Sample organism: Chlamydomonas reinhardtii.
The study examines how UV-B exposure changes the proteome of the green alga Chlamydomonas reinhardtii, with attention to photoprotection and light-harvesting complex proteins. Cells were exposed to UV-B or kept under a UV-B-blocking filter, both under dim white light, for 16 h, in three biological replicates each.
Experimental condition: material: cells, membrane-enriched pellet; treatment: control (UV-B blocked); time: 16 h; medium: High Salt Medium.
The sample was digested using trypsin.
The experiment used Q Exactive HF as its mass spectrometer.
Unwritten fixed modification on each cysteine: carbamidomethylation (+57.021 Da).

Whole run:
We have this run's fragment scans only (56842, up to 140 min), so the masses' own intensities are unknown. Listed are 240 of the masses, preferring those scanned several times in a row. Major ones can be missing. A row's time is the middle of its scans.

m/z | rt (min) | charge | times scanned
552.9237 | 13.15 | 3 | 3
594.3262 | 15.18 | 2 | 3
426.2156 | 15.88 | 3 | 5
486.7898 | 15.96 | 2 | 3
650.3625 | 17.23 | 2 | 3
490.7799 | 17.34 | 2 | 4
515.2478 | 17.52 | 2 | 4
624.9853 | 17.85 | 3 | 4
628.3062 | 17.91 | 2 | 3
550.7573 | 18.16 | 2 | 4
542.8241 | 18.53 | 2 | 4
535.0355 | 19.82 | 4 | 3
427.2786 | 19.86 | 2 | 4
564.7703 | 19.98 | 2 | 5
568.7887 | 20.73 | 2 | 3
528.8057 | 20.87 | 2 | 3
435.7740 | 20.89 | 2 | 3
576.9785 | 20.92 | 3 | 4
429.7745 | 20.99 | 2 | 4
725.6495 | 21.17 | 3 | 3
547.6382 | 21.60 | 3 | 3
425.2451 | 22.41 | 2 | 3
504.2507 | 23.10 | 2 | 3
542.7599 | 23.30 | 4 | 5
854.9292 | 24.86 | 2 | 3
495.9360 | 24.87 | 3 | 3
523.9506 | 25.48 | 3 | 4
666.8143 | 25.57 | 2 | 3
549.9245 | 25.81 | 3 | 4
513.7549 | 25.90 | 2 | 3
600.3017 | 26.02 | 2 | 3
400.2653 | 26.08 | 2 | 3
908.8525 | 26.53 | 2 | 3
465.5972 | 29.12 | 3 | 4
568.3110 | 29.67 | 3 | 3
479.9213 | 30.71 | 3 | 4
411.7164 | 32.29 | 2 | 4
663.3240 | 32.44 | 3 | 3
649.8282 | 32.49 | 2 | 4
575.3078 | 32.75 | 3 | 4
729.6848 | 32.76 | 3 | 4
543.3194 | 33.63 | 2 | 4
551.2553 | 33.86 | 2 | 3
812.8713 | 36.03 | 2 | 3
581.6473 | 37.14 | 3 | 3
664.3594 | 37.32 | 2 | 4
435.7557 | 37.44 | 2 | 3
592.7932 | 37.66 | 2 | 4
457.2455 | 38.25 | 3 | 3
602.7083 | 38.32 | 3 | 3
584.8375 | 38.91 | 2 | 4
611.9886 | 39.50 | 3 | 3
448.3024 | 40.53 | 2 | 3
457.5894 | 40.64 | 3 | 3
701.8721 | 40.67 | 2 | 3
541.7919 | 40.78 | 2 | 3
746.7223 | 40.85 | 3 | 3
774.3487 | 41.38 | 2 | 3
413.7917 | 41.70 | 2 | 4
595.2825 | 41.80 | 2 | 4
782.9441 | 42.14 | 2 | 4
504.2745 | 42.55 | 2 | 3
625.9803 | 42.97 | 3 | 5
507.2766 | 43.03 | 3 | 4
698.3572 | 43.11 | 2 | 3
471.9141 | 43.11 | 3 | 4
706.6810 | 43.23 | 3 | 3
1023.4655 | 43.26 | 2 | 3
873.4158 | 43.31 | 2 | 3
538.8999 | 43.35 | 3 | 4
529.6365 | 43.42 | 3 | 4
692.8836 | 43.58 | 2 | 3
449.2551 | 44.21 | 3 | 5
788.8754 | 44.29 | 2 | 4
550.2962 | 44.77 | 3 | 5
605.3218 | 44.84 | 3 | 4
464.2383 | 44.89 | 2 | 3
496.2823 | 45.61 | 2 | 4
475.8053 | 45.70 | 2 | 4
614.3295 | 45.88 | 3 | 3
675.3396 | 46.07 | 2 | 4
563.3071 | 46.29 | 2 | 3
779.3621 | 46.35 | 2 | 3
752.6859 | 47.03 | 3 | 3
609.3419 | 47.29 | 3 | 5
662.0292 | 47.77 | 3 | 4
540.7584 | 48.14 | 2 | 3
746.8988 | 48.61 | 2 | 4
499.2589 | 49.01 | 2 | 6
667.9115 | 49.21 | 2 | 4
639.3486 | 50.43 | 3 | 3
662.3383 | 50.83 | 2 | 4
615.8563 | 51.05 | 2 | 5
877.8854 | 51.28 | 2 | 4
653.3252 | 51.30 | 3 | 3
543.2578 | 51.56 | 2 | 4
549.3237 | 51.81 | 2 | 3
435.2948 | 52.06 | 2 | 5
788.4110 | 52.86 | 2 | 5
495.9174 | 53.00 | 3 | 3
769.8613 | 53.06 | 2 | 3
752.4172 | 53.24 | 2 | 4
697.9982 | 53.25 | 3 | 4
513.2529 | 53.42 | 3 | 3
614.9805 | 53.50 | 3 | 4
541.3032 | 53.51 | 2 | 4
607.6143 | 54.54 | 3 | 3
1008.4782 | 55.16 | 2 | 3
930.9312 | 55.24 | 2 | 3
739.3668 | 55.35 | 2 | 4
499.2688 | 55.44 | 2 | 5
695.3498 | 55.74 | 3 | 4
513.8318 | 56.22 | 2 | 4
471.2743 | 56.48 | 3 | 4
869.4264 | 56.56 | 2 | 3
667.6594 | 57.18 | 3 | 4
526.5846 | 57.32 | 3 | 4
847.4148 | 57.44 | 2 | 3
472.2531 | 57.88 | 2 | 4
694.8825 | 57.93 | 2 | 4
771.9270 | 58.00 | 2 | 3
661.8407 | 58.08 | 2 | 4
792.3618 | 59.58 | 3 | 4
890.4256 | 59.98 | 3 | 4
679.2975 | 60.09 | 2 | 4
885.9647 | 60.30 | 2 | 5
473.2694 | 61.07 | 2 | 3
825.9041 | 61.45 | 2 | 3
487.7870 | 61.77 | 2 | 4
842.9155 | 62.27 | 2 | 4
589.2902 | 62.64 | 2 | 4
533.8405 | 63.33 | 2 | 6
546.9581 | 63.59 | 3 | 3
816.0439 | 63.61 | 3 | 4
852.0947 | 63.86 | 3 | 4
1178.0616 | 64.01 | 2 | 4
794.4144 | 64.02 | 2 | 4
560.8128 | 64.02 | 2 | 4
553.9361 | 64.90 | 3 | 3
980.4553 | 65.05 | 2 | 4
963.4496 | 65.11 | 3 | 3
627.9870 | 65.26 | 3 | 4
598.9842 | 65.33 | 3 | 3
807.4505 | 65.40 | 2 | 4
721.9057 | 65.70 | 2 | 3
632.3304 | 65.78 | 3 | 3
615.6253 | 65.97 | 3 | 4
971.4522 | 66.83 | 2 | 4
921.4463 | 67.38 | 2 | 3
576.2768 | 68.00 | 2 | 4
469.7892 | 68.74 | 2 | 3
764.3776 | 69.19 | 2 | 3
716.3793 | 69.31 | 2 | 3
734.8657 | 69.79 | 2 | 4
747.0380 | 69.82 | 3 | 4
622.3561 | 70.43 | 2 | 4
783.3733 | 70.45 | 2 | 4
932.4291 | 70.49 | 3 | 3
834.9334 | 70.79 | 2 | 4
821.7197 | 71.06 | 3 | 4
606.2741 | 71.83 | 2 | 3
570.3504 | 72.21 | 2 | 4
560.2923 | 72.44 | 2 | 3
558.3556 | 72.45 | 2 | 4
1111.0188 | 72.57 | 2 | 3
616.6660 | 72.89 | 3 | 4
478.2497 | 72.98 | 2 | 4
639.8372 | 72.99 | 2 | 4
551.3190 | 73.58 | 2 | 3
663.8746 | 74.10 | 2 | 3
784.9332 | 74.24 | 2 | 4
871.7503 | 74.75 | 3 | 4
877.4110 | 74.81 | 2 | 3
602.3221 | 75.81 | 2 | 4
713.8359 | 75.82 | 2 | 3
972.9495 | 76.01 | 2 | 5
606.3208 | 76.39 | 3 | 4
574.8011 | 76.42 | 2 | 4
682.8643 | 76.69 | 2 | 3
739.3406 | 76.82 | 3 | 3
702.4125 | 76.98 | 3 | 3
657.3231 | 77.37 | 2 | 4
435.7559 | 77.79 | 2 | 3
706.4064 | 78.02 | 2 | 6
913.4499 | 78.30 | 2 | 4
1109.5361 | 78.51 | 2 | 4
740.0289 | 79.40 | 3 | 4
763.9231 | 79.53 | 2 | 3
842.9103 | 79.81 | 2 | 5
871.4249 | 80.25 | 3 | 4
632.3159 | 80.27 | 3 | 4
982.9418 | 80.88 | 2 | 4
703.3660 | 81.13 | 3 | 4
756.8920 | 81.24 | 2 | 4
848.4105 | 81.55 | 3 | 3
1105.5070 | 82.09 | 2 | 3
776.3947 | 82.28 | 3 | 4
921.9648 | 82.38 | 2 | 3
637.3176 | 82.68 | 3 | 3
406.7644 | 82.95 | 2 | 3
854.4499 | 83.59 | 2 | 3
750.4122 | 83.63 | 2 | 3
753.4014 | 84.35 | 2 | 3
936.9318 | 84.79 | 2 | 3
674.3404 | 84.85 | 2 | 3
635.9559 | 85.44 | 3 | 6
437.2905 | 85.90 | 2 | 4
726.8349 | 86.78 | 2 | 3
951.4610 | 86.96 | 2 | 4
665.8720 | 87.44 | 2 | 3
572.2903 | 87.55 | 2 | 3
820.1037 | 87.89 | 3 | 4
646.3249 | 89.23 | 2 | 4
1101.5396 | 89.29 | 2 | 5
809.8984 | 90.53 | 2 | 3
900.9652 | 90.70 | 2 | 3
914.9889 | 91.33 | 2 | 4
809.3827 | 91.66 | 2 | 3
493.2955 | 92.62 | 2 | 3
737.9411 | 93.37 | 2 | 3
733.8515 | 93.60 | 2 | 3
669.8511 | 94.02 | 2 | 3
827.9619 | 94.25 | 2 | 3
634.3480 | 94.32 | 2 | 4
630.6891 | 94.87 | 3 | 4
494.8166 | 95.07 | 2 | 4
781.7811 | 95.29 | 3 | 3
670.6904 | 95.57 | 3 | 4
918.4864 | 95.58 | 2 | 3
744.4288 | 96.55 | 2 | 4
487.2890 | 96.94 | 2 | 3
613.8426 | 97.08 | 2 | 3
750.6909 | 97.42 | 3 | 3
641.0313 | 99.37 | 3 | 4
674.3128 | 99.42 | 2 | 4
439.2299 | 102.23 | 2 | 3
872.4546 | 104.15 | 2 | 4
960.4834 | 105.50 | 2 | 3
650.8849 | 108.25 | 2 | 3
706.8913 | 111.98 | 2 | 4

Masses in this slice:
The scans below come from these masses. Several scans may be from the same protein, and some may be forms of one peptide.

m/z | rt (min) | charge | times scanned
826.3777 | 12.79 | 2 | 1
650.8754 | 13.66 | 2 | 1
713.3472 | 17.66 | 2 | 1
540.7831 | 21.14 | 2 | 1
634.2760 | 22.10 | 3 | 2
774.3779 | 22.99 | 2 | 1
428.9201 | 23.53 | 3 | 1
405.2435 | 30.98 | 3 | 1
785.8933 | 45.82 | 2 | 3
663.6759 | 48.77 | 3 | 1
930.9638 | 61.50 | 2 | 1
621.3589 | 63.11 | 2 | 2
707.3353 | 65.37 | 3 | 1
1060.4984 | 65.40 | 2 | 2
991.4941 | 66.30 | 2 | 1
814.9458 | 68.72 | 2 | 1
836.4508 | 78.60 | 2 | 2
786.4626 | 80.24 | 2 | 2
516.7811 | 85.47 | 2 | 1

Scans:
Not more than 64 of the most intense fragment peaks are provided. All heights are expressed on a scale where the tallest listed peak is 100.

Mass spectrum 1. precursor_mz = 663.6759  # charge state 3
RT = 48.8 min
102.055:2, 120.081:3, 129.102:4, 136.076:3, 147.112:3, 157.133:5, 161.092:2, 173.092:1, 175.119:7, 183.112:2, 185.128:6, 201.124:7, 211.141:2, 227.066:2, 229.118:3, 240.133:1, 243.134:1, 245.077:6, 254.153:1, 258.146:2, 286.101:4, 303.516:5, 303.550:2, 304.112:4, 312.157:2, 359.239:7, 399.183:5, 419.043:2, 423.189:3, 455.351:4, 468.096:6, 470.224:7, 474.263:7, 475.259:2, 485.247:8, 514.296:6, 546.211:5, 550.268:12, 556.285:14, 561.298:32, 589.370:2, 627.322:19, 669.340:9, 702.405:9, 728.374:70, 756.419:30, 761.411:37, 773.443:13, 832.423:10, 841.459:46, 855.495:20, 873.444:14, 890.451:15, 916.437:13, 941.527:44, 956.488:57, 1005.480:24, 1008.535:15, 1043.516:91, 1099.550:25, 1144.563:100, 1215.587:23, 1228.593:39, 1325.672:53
Call: KGLSQLEVEDEVTSDLAR
ID confidence: confident, 99%
Assigned peaks: b11 = 1228.593, y7 = 761.411, y5 = 561.298, b7 = 756.419, b10 = 1099.550, y9 = 1005.480, y11-18 = 1215.587, b8 = 855.495, y8 = 890.451, y3 = 359.239, y1 = 175.119, y4 = 474.263, b5 = 514.296, internal-TSD = 304.112, internal-TSD-18 = 286.101, Imm-E = 102.055

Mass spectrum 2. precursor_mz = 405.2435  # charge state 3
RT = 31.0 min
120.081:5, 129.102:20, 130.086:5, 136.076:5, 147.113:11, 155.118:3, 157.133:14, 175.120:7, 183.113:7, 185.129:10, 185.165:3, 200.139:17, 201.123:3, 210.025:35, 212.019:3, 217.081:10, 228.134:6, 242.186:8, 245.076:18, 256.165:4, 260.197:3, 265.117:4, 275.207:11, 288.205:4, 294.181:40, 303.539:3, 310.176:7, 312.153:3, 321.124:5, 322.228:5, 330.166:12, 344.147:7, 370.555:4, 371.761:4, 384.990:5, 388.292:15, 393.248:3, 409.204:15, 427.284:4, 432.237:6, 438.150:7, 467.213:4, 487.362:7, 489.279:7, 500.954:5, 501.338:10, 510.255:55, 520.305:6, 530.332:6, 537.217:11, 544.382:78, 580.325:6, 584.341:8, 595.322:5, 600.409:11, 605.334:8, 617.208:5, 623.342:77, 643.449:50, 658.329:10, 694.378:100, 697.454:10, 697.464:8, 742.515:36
Call: NIDEVVGVLKK
ID confidence: confident, 99%
Assigned peaks: y5 = 544.382, y6 = 643.449, y7 = 742.515, y1-18 = 129.102, a2 = 200.139, y3 = 388.292, y2 = 275.207, y1 = 147.113, y4 = 487.362, internal-DEV = 344.147, b2 = 228.134, y6^2+ = 322.228, y1-17 = 130.086, y7^2+ = 371.761, internal-VVG = 256.165
Likely also present: LAITDFK (2+, m/z 404.23): b2 = 185.129, y2 = 294.181, y3 = 409.204, y4 = 510.255, y5 = 623.342, y6 = 694.378

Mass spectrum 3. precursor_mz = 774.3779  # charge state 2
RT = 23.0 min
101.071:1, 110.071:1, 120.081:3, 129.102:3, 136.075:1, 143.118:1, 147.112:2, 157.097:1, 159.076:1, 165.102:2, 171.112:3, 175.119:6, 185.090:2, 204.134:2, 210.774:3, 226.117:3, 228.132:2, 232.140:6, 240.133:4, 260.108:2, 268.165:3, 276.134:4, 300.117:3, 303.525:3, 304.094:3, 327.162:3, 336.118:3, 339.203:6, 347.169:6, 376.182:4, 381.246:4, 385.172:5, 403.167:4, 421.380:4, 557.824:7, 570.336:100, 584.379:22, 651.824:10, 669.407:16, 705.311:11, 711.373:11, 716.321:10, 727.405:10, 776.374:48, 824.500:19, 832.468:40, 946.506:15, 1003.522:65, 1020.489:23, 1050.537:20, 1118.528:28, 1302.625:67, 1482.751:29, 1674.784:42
Call: TGSPSDGNYVPQLGR
ID confidence: confident, 99%
Assigned peaks: y5 = 570.336, y9 = 1003.522, y7 = 832.468, y6 = 669.407, y8 = 946.506, y12^2+ = 651.824, y1 = 175.119, internal-PQL = 339.203, y2 = 232.140, internal-LG = 171.112, internal-PSD = 300.117, internal-PQ = 226.117, internal-SP = 185.090, internal-SP-28 = 157.097, Imm-Y = 136.075, internal-LG-28 = 143.118, b2 = 159.076, Imm-Q = 101.071

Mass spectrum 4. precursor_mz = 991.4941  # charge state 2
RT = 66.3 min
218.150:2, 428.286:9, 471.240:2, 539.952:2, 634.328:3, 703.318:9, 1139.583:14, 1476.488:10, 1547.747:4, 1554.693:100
Call: (-17.03)-QASASEIREALEGNDPLAK
ID confidence: tentative, 60%
Assigned peaks: b15 = 1554.693, b11 = 1139.583, y4 = 428.286, y2 = 218.150

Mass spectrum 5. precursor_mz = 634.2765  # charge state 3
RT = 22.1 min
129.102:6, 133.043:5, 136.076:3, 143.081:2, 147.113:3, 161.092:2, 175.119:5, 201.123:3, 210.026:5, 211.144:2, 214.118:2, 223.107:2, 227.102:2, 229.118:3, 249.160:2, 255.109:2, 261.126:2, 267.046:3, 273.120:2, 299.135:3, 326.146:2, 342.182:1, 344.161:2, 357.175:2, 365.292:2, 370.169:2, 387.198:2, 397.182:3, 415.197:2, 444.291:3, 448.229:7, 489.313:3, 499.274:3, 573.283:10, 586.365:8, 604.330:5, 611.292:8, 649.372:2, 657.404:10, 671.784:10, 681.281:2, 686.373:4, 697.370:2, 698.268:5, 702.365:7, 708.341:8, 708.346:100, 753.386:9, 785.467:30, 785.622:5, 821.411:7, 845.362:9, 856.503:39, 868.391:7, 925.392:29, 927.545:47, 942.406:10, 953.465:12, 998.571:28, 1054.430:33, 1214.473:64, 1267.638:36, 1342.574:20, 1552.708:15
Call: TSCPLKCEGCPYSWR
ID confidence: confident, 99%
Assigned peaks: y5 = 708.346, y9 = 1214.473, y8 = 1054.430, y7 = 925.392, y10 = 1342.574, y12 = 1552.708, y10^2+ = 671.784, y4 = 611.292, y3 = 448.229, y6 = 868.391, Imm-C(cam) = 133.043, y1 = 175.119, Imm-Y = 136.076, a2 = 161.092, internal-PL = 211.144

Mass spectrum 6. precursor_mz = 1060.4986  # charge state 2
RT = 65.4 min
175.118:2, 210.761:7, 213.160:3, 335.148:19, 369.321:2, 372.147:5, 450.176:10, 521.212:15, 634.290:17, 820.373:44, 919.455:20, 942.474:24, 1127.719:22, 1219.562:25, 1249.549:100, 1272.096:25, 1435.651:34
Call: VLAGQDTWSNEVWLADCR
ID confidence: confident, 99%
Assigned peaks: y10 = 1249.549, y6 = 820.373, y11 = 1435.651, y7 = 919.455, y2 = 335.148, y5 = 634.290, y4 = 521.212, y3 = 450.176, internal-AGQD = 372.147, b2 = 213.160, y1 = 175.118

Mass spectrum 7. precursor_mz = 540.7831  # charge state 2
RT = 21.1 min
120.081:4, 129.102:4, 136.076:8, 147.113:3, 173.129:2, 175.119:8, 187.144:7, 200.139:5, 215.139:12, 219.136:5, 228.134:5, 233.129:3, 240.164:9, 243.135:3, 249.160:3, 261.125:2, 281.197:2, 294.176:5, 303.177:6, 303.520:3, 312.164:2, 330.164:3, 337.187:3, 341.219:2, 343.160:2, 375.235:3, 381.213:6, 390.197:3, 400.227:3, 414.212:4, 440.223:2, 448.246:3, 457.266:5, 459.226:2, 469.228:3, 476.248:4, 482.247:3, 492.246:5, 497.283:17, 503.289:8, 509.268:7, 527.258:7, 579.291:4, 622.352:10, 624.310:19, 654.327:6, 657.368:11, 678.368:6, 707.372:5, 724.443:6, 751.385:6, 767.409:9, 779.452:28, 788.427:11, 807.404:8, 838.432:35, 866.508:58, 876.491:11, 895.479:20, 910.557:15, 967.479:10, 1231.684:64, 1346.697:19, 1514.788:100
Call: LESELQSFK
ID confidence: confident, 99%
Assigned peaks: y7 = 838.432, a2 = 215.139, y8 = 967.479, y5 = 622.352, y4 = 509.268, y6 = 751.385, y3 = 381.213, y2 = 294.176, y4-17 = 492.246, y1-18 = 129.102, Imm-F = 120.081, b2 = 243.135, y1 = 147.113, b3 = 330.164

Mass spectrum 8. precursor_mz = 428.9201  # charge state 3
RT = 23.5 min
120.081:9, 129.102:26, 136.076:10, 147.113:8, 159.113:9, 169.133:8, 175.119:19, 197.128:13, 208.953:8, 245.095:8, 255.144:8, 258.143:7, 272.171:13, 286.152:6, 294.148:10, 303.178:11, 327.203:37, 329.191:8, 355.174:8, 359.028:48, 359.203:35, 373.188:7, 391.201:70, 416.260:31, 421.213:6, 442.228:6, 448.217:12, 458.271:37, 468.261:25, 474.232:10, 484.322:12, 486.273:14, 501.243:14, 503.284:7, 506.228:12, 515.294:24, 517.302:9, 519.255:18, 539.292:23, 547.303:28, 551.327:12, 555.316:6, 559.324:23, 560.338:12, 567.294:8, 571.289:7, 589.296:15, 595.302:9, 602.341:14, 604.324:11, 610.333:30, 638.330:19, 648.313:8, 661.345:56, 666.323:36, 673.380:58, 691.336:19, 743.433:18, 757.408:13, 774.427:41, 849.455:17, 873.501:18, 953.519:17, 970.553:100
Call: VSKPVLNMLQR
ID confidence: confident, 99%
Assigned peaks: y8 = 970.553, y5 = 661.345, y6 = 774.427, internal-VLN = 327.203, y3 = 416.260, y4 = 547.303, y1 = 175.119, y7 = 873.501, y8-17 = 953.519, y6-17 = 757.408, y2 = 303.178, a2 = 159.113, internal-MLQ = 373.188, y2-17 = 286.152
Likely also present: AGDKFFIDPM(+15.99)K (3+, m/z 428.88): y1 = 147.113, y2 = 294.148, y3 = 391.201, y4 = 506.228, b5 = 519.255, b6 = 666.323

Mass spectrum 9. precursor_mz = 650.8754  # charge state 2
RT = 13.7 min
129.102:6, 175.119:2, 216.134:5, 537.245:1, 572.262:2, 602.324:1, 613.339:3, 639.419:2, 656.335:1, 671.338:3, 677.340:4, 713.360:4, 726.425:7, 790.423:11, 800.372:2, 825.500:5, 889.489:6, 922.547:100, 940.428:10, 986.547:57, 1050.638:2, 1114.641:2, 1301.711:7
Compared with scan 8, the neutral mass is about 16.00 Da heavier. Recurring here: that scan's y1. Moved by the same mass: that scan's y5 to 677.340, y6 to 790.423, y7 to 889.489, y8 to 986.547.
Call: VSKPVLNM(+15.99)LQR
ID confidence: confident, 99%
Assigned peaks: y8-64 = 922.547, y8 = 986.547, y6 = 790.423, y6-64 = 726.425, y7 = 889.489, y7-64 = 825.500, y5 = 677.340, y5-64 = 613.339, y9 = 1114.641, y9-64 = 1050.638, y1 = 175.119

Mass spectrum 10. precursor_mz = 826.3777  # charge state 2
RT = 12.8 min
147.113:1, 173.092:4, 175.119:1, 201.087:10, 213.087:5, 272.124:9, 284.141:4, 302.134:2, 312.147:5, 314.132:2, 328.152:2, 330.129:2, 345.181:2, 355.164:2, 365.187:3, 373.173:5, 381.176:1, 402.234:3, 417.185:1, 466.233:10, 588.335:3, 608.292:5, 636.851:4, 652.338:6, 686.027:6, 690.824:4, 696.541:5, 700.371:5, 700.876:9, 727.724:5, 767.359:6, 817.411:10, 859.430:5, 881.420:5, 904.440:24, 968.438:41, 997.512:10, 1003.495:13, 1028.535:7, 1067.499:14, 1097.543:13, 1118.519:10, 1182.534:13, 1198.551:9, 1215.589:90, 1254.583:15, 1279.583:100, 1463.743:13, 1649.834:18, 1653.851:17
Call: AEATPDVSNDSVTM(+15.99)AK
ID confidence: confident, 99%
Assigned peaks: y12 = 1279.583, y12-64 = 1215.589, y9 = 968.438, y9-64 = 904.440, y10 = 1067.499, y11 = 1182.534, b2 = 201.087, y8-64 = 817.411, y4 = 466.233, b3 = 272.124, y6 = 652.338, y7 = 767.359, b4 = 373.173, internal-PD = 213.087, y13^2+ = 690.824, a2 = 173.092, y6-64 = 588.335, y3 = 365.187, y4-64 = 402.234, b4-18 = 355.164, internal-EAT = 302.134, y1 = 147.113

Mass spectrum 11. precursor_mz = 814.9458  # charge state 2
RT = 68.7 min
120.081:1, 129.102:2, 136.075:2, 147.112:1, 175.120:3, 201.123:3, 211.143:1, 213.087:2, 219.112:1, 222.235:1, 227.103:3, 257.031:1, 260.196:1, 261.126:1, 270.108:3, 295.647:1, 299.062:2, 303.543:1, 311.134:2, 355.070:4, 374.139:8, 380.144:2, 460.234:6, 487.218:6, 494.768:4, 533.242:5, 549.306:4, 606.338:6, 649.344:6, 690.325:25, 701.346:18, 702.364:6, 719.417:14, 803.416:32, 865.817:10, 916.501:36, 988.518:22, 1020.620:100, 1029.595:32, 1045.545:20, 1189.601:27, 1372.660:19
Call: LLPEM(+15.99)ILICQNLR
ID confidence: fairly confident, 90%
Assigned peaks: y7 = 916.501, y6 = 803.416, y8 = 1029.595, y5 = 690.325, internal-PEM(+15.99) = 374.139, internal-LPEM(+15.99) = 487.218, y1 = 175.120

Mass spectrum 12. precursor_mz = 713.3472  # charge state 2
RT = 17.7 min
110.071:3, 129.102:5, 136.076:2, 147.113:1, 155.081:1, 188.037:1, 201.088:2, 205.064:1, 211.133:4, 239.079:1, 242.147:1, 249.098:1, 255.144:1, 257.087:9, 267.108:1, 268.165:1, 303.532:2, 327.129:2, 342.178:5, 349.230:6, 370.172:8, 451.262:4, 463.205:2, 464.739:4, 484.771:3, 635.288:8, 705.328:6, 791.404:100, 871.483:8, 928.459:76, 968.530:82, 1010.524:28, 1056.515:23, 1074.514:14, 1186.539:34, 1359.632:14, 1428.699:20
Call: (+27.99)-NNLQHPNEYIR
ID confidence: fairly confident, 90%
Assigned peaks: y6 = 791.404, y7 = 928.459, y8 = 1056.515, b2 = 257.087, b3 = 370.172, b5 = 635.288, a3 = 342.178, y3 = 451.262, y7^2+ = 464.739, Imm-H = 110.071, Imm-Y = 136.076, b2-18 = 239.079

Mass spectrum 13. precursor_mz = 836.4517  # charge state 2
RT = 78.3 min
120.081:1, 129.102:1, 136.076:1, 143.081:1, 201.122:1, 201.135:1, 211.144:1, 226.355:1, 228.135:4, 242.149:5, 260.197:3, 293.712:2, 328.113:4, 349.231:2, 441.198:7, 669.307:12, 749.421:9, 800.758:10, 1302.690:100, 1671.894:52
Call: AAVQPDDLIDFQVLK
ID confidence: fairly confident, 90%
Assigned peaks: y11 = 1302.690, p = 1671.894, internal-PDDLID = 669.307, y6 = 749.421, internal-PDDL = 441.198, b3 = 242.149, internal-PDD = 328.113, internal-VQ = 228.135, y2 = 260.197, b2 = 143.081, Imm-F = 120.081, y1-18 = 129.102

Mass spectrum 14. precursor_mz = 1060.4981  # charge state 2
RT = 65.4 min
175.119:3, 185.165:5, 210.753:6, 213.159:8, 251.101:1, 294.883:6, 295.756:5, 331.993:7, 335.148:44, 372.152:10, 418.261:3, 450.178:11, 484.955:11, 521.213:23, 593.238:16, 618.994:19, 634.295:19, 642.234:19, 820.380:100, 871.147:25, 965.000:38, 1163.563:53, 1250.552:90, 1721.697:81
The same precursor as scan 6 and at about the same time. Shared peaks include that scan's b2, y1, y2, y3, y4, y5 and y6.
Call: VLAGQDTWSNEVWLADCR
ID confidence: fairly confident, 90%
Assigned peaks: y6 = 820.380, y2 = 335.148, y4 = 521.213, y5 = 634.295, y3 = 450.178, internal-AGQD = 372.152, b2 = 213.159, a2 = 185.165, y1 = 175.119

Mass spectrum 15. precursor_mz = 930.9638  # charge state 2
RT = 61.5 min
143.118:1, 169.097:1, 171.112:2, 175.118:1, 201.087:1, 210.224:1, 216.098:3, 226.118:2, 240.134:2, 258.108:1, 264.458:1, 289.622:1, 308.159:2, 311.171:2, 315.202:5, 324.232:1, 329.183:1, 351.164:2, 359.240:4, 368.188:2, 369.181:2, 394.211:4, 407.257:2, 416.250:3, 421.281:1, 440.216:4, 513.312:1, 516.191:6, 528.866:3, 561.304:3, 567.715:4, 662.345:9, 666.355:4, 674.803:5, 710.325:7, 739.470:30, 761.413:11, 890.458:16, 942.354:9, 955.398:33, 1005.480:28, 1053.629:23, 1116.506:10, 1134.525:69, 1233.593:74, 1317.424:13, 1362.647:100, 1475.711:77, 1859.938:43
Compared with scan 1, the neutral mass is about 128.09 Da lighter. Shared peaks include scan 1's y1, y3, y7, y8 and y9.
Call: GLSQLEVEDEVTSDLAR
ID confidence: confident, 99%
Assigned peaks: y12 = 1362.647, y13 = 1475.711, y11 = 1233.593, y10 = 1134.525, y9 = 1005.480, y8 = 890.458, y7 = 761.413, y10-18 = 1116.506, y6 = 662.345, y3 = 359.240, internal-SQ = 216.098, b3-18 = 240.134, b2 = 171.112, b4-18 = 368.188, internal-LSQ-18 = 311.171, internal-LSQ = 329.183, y1 = 175.118, a2 = 143.118
Likely also present: AGEEEPAEAAPAAATAAVGAGSAVPLITPAK (3+, m/z 930.15): b3 = 258.108, y3 = 315.202, y4 = 416.250, b5 = 516.191, y7 = 739.470, b10 = 955.398, y11 = 1053.629

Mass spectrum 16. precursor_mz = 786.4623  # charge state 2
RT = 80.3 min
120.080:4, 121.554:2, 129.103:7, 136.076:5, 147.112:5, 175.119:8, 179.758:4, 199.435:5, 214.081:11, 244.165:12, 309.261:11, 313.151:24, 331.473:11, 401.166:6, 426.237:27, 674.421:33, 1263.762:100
Call: (+27.99)-NAVLAINSIYKLPK
ID confidence: tentative, 40%
Assigned peaks: b4 = 426.237, b3 = 313.151, y2 = 244.165, b2 = 214.081, y1-18 = 129.103, Imm-Y = 136.076, y1 = 147.112

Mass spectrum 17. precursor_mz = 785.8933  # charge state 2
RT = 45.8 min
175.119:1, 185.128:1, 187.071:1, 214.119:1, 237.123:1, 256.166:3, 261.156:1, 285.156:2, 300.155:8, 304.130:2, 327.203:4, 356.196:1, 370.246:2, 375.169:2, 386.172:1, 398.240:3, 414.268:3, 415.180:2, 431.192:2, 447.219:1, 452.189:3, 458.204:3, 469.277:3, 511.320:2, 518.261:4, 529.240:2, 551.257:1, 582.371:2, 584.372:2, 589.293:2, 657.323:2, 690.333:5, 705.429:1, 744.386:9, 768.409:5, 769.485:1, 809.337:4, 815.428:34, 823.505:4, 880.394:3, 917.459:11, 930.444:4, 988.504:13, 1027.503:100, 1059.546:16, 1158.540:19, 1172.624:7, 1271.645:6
Call: GELLMPDAPETIER
ID confidence: confident, 99%
Assigned peaks: y9 = 1027.503, y7 = 815.428, y10 = 1158.540, y6 = 744.386, b3 = 300.155, y8 = 930.444, b2 = 187.071, y1 = 175.119

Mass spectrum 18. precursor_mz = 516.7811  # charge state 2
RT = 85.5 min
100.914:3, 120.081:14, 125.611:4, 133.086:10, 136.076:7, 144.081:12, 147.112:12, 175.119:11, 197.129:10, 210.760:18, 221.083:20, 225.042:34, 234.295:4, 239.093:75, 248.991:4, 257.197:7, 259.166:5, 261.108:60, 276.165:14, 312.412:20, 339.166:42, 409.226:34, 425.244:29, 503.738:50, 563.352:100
Call: (-17.03)-QLNMGVFLK
ID confidence: fairly confident, 85%
Assigned peaks: y5 = 563.352, b3 = 339.166, Imm-F = 120.081, y1 = 147.112, a2 = 197.129

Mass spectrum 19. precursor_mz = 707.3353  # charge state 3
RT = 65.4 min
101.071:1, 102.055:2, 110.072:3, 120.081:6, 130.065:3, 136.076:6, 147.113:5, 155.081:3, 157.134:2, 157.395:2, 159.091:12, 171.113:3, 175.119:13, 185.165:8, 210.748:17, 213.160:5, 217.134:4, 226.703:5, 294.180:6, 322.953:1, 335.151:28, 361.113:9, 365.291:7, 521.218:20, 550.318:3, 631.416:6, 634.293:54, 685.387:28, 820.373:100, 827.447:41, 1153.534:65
Same neutral mass as scan 6, at another charge and at about the same time. The peaks in common include that scan's b2, y1, y2, y4, y5 and y6.
Call: VLAGQDTWSNEVWLADCR
ID confidence: fairly confident, 90%
Assigned peaks: y6 = 820.373, y5 = 634.293, y2 = 335.151, y4 = 521.218, y1 = 175.119, Imm-W = 159.091, a2 = 185.165, b2 = 213.160, Imm-E = 102.055, Imm-Q = 101.071

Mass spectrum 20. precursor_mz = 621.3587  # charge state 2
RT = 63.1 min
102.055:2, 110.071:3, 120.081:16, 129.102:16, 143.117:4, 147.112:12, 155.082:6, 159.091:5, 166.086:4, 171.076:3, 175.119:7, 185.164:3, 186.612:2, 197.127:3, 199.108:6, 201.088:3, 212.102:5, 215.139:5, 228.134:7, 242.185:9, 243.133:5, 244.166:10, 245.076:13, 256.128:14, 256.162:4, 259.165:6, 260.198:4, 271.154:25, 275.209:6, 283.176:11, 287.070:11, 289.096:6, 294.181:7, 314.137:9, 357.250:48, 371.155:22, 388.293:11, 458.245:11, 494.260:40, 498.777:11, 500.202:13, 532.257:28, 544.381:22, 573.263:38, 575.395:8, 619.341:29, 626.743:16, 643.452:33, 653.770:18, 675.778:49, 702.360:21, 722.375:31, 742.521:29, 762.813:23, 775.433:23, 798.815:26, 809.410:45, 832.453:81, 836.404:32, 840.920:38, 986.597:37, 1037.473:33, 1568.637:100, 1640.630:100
Against scan 2, this peptide measures about 27.99 Da heavier. Shared peaks include that scan's y1, y2, y3, y5, y6 and y7. Shifted by that mass: scan 2's b2 to 256.128.
Call: (+27.99)-NIDEVVGVLKK
ID confidence: fairly confident, 85%
Assigned peaks: y9 = 986.597, y6 = 643.452, b8-18 = 836.404, y7 = 742.521, y5 = 544.381, b3 = 371.155, y1-18 = 129.102, b2 = 256.128, b4 = 500.202, y1 = 147.112, y3 = 388.293, a2 = 228.134, y2 = 275.209, Imm-E = 102.055

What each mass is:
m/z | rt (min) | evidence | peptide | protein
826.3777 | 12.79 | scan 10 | AEATPDVSNDSVTM(+15.99)AK | PCI domain-containing protein (A0A2K3DRR8)
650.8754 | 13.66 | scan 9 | VSKPVLNM(+15.99)LQR | 60S ribosomal protein L7 (A0A2K3D598)
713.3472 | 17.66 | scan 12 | (+27.99)-NNLQHPNEYIR | Coatomer subunit beta (A0A2K3DTG4)
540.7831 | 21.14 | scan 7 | LESELQSFK | PCI domain-containing protein (A0A2K3DRR8)
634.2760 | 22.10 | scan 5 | TSCPLKCEGCPYSWR | Flagellar associated protein (A0A2K3E0C1)
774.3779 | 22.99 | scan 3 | TGSPSDGNYVPQLGR | Flagellar associated protein (A0A2K3E0C1)
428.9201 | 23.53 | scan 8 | VSKPVLNMLQR | 60S ribosomal protein L7 (A0A2K3D598)
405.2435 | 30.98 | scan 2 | NIDEVVGVLKK | Coatomer subunit beta (A0A2K3DTG4)
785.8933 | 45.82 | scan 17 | GELLMPDAPETIER | Coatomer subunit beta (A0A2K3DTG4)
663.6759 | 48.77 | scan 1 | KGLSQLEVEDEVTSDLAR | Coatomer subunit beta (A0A2K3DTG4)
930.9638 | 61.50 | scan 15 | GLSQLEVEDEVTSDLAR | Coatomer subunit beta (A0A2K3DTG4)
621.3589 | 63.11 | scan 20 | (+27.99)-NIDEVVGVLKK | Coatomer subunit beta (A0A2K3DTG4)
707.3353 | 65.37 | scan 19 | VLAGQDTWSNEVWLADCR | Coatomer subunit beta (A0A2K3DTG4)
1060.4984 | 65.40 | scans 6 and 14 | VLAGQDTWSNEVWLADCR | Coatomer subunit beta (A0A2K3DTG4)
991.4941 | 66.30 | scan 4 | (-17.03)-QASASEIREALEGNDPLAK (uncertain) | Coatomer subunit beta (A0A2K3DTG4), if the peptide is right
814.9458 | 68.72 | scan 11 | LLPEM(+15.99)ILICQNLR | Coatomer subunit beta (A0A2K3DTG4)
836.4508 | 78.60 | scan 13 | AAVQPDDLIDFQVLK | Coatomer subunit beta (A0A2K3DTG4)
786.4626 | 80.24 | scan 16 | (+27.99)-NAVLAINSIYKLPK (only a guess) | Coatomer subunit beta (A0A2K3DTG4), if the peptide is right
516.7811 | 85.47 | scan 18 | (-17.03)-QLNMGVFLK | 60S ribosomal protein L7 (A0A2K3D598)

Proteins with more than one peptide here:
- Scans 1, 2, 6, 11, 12, 13, 14, 15, 17, 19 and 20: 8 peptides of Coatomer subunit beta (CHLRE_04g217921v5, A0A2K3DTG4). These scans cover residues 92-115, 166-179, 350-360, 630-647, 672-686 and 689-706 of its 966 residues. Scans 4 and 16 may belong here too.
- Scans 3 and 5: 2 peptides of Flagellar associated protein (CHLRE_02g077800v5, A0A2K3E0C1). These scans cover residues 648-662 and 702-716 of its 813 residues.
- Scans 7 and 10: 2 peptides of PCI domain-containing protein (CHLRE_05g234300v5, A0A2K3DRR8). These scans cover residues 107-115 and 187-202 of its 466 residues.
- Scans 8, 9 and 18: 2 peptides of 60S ribosomal protein L7 (CHLRE_12g537800v5, A0A2K3D598). These scans cover residues 107-126 of its 239 residues.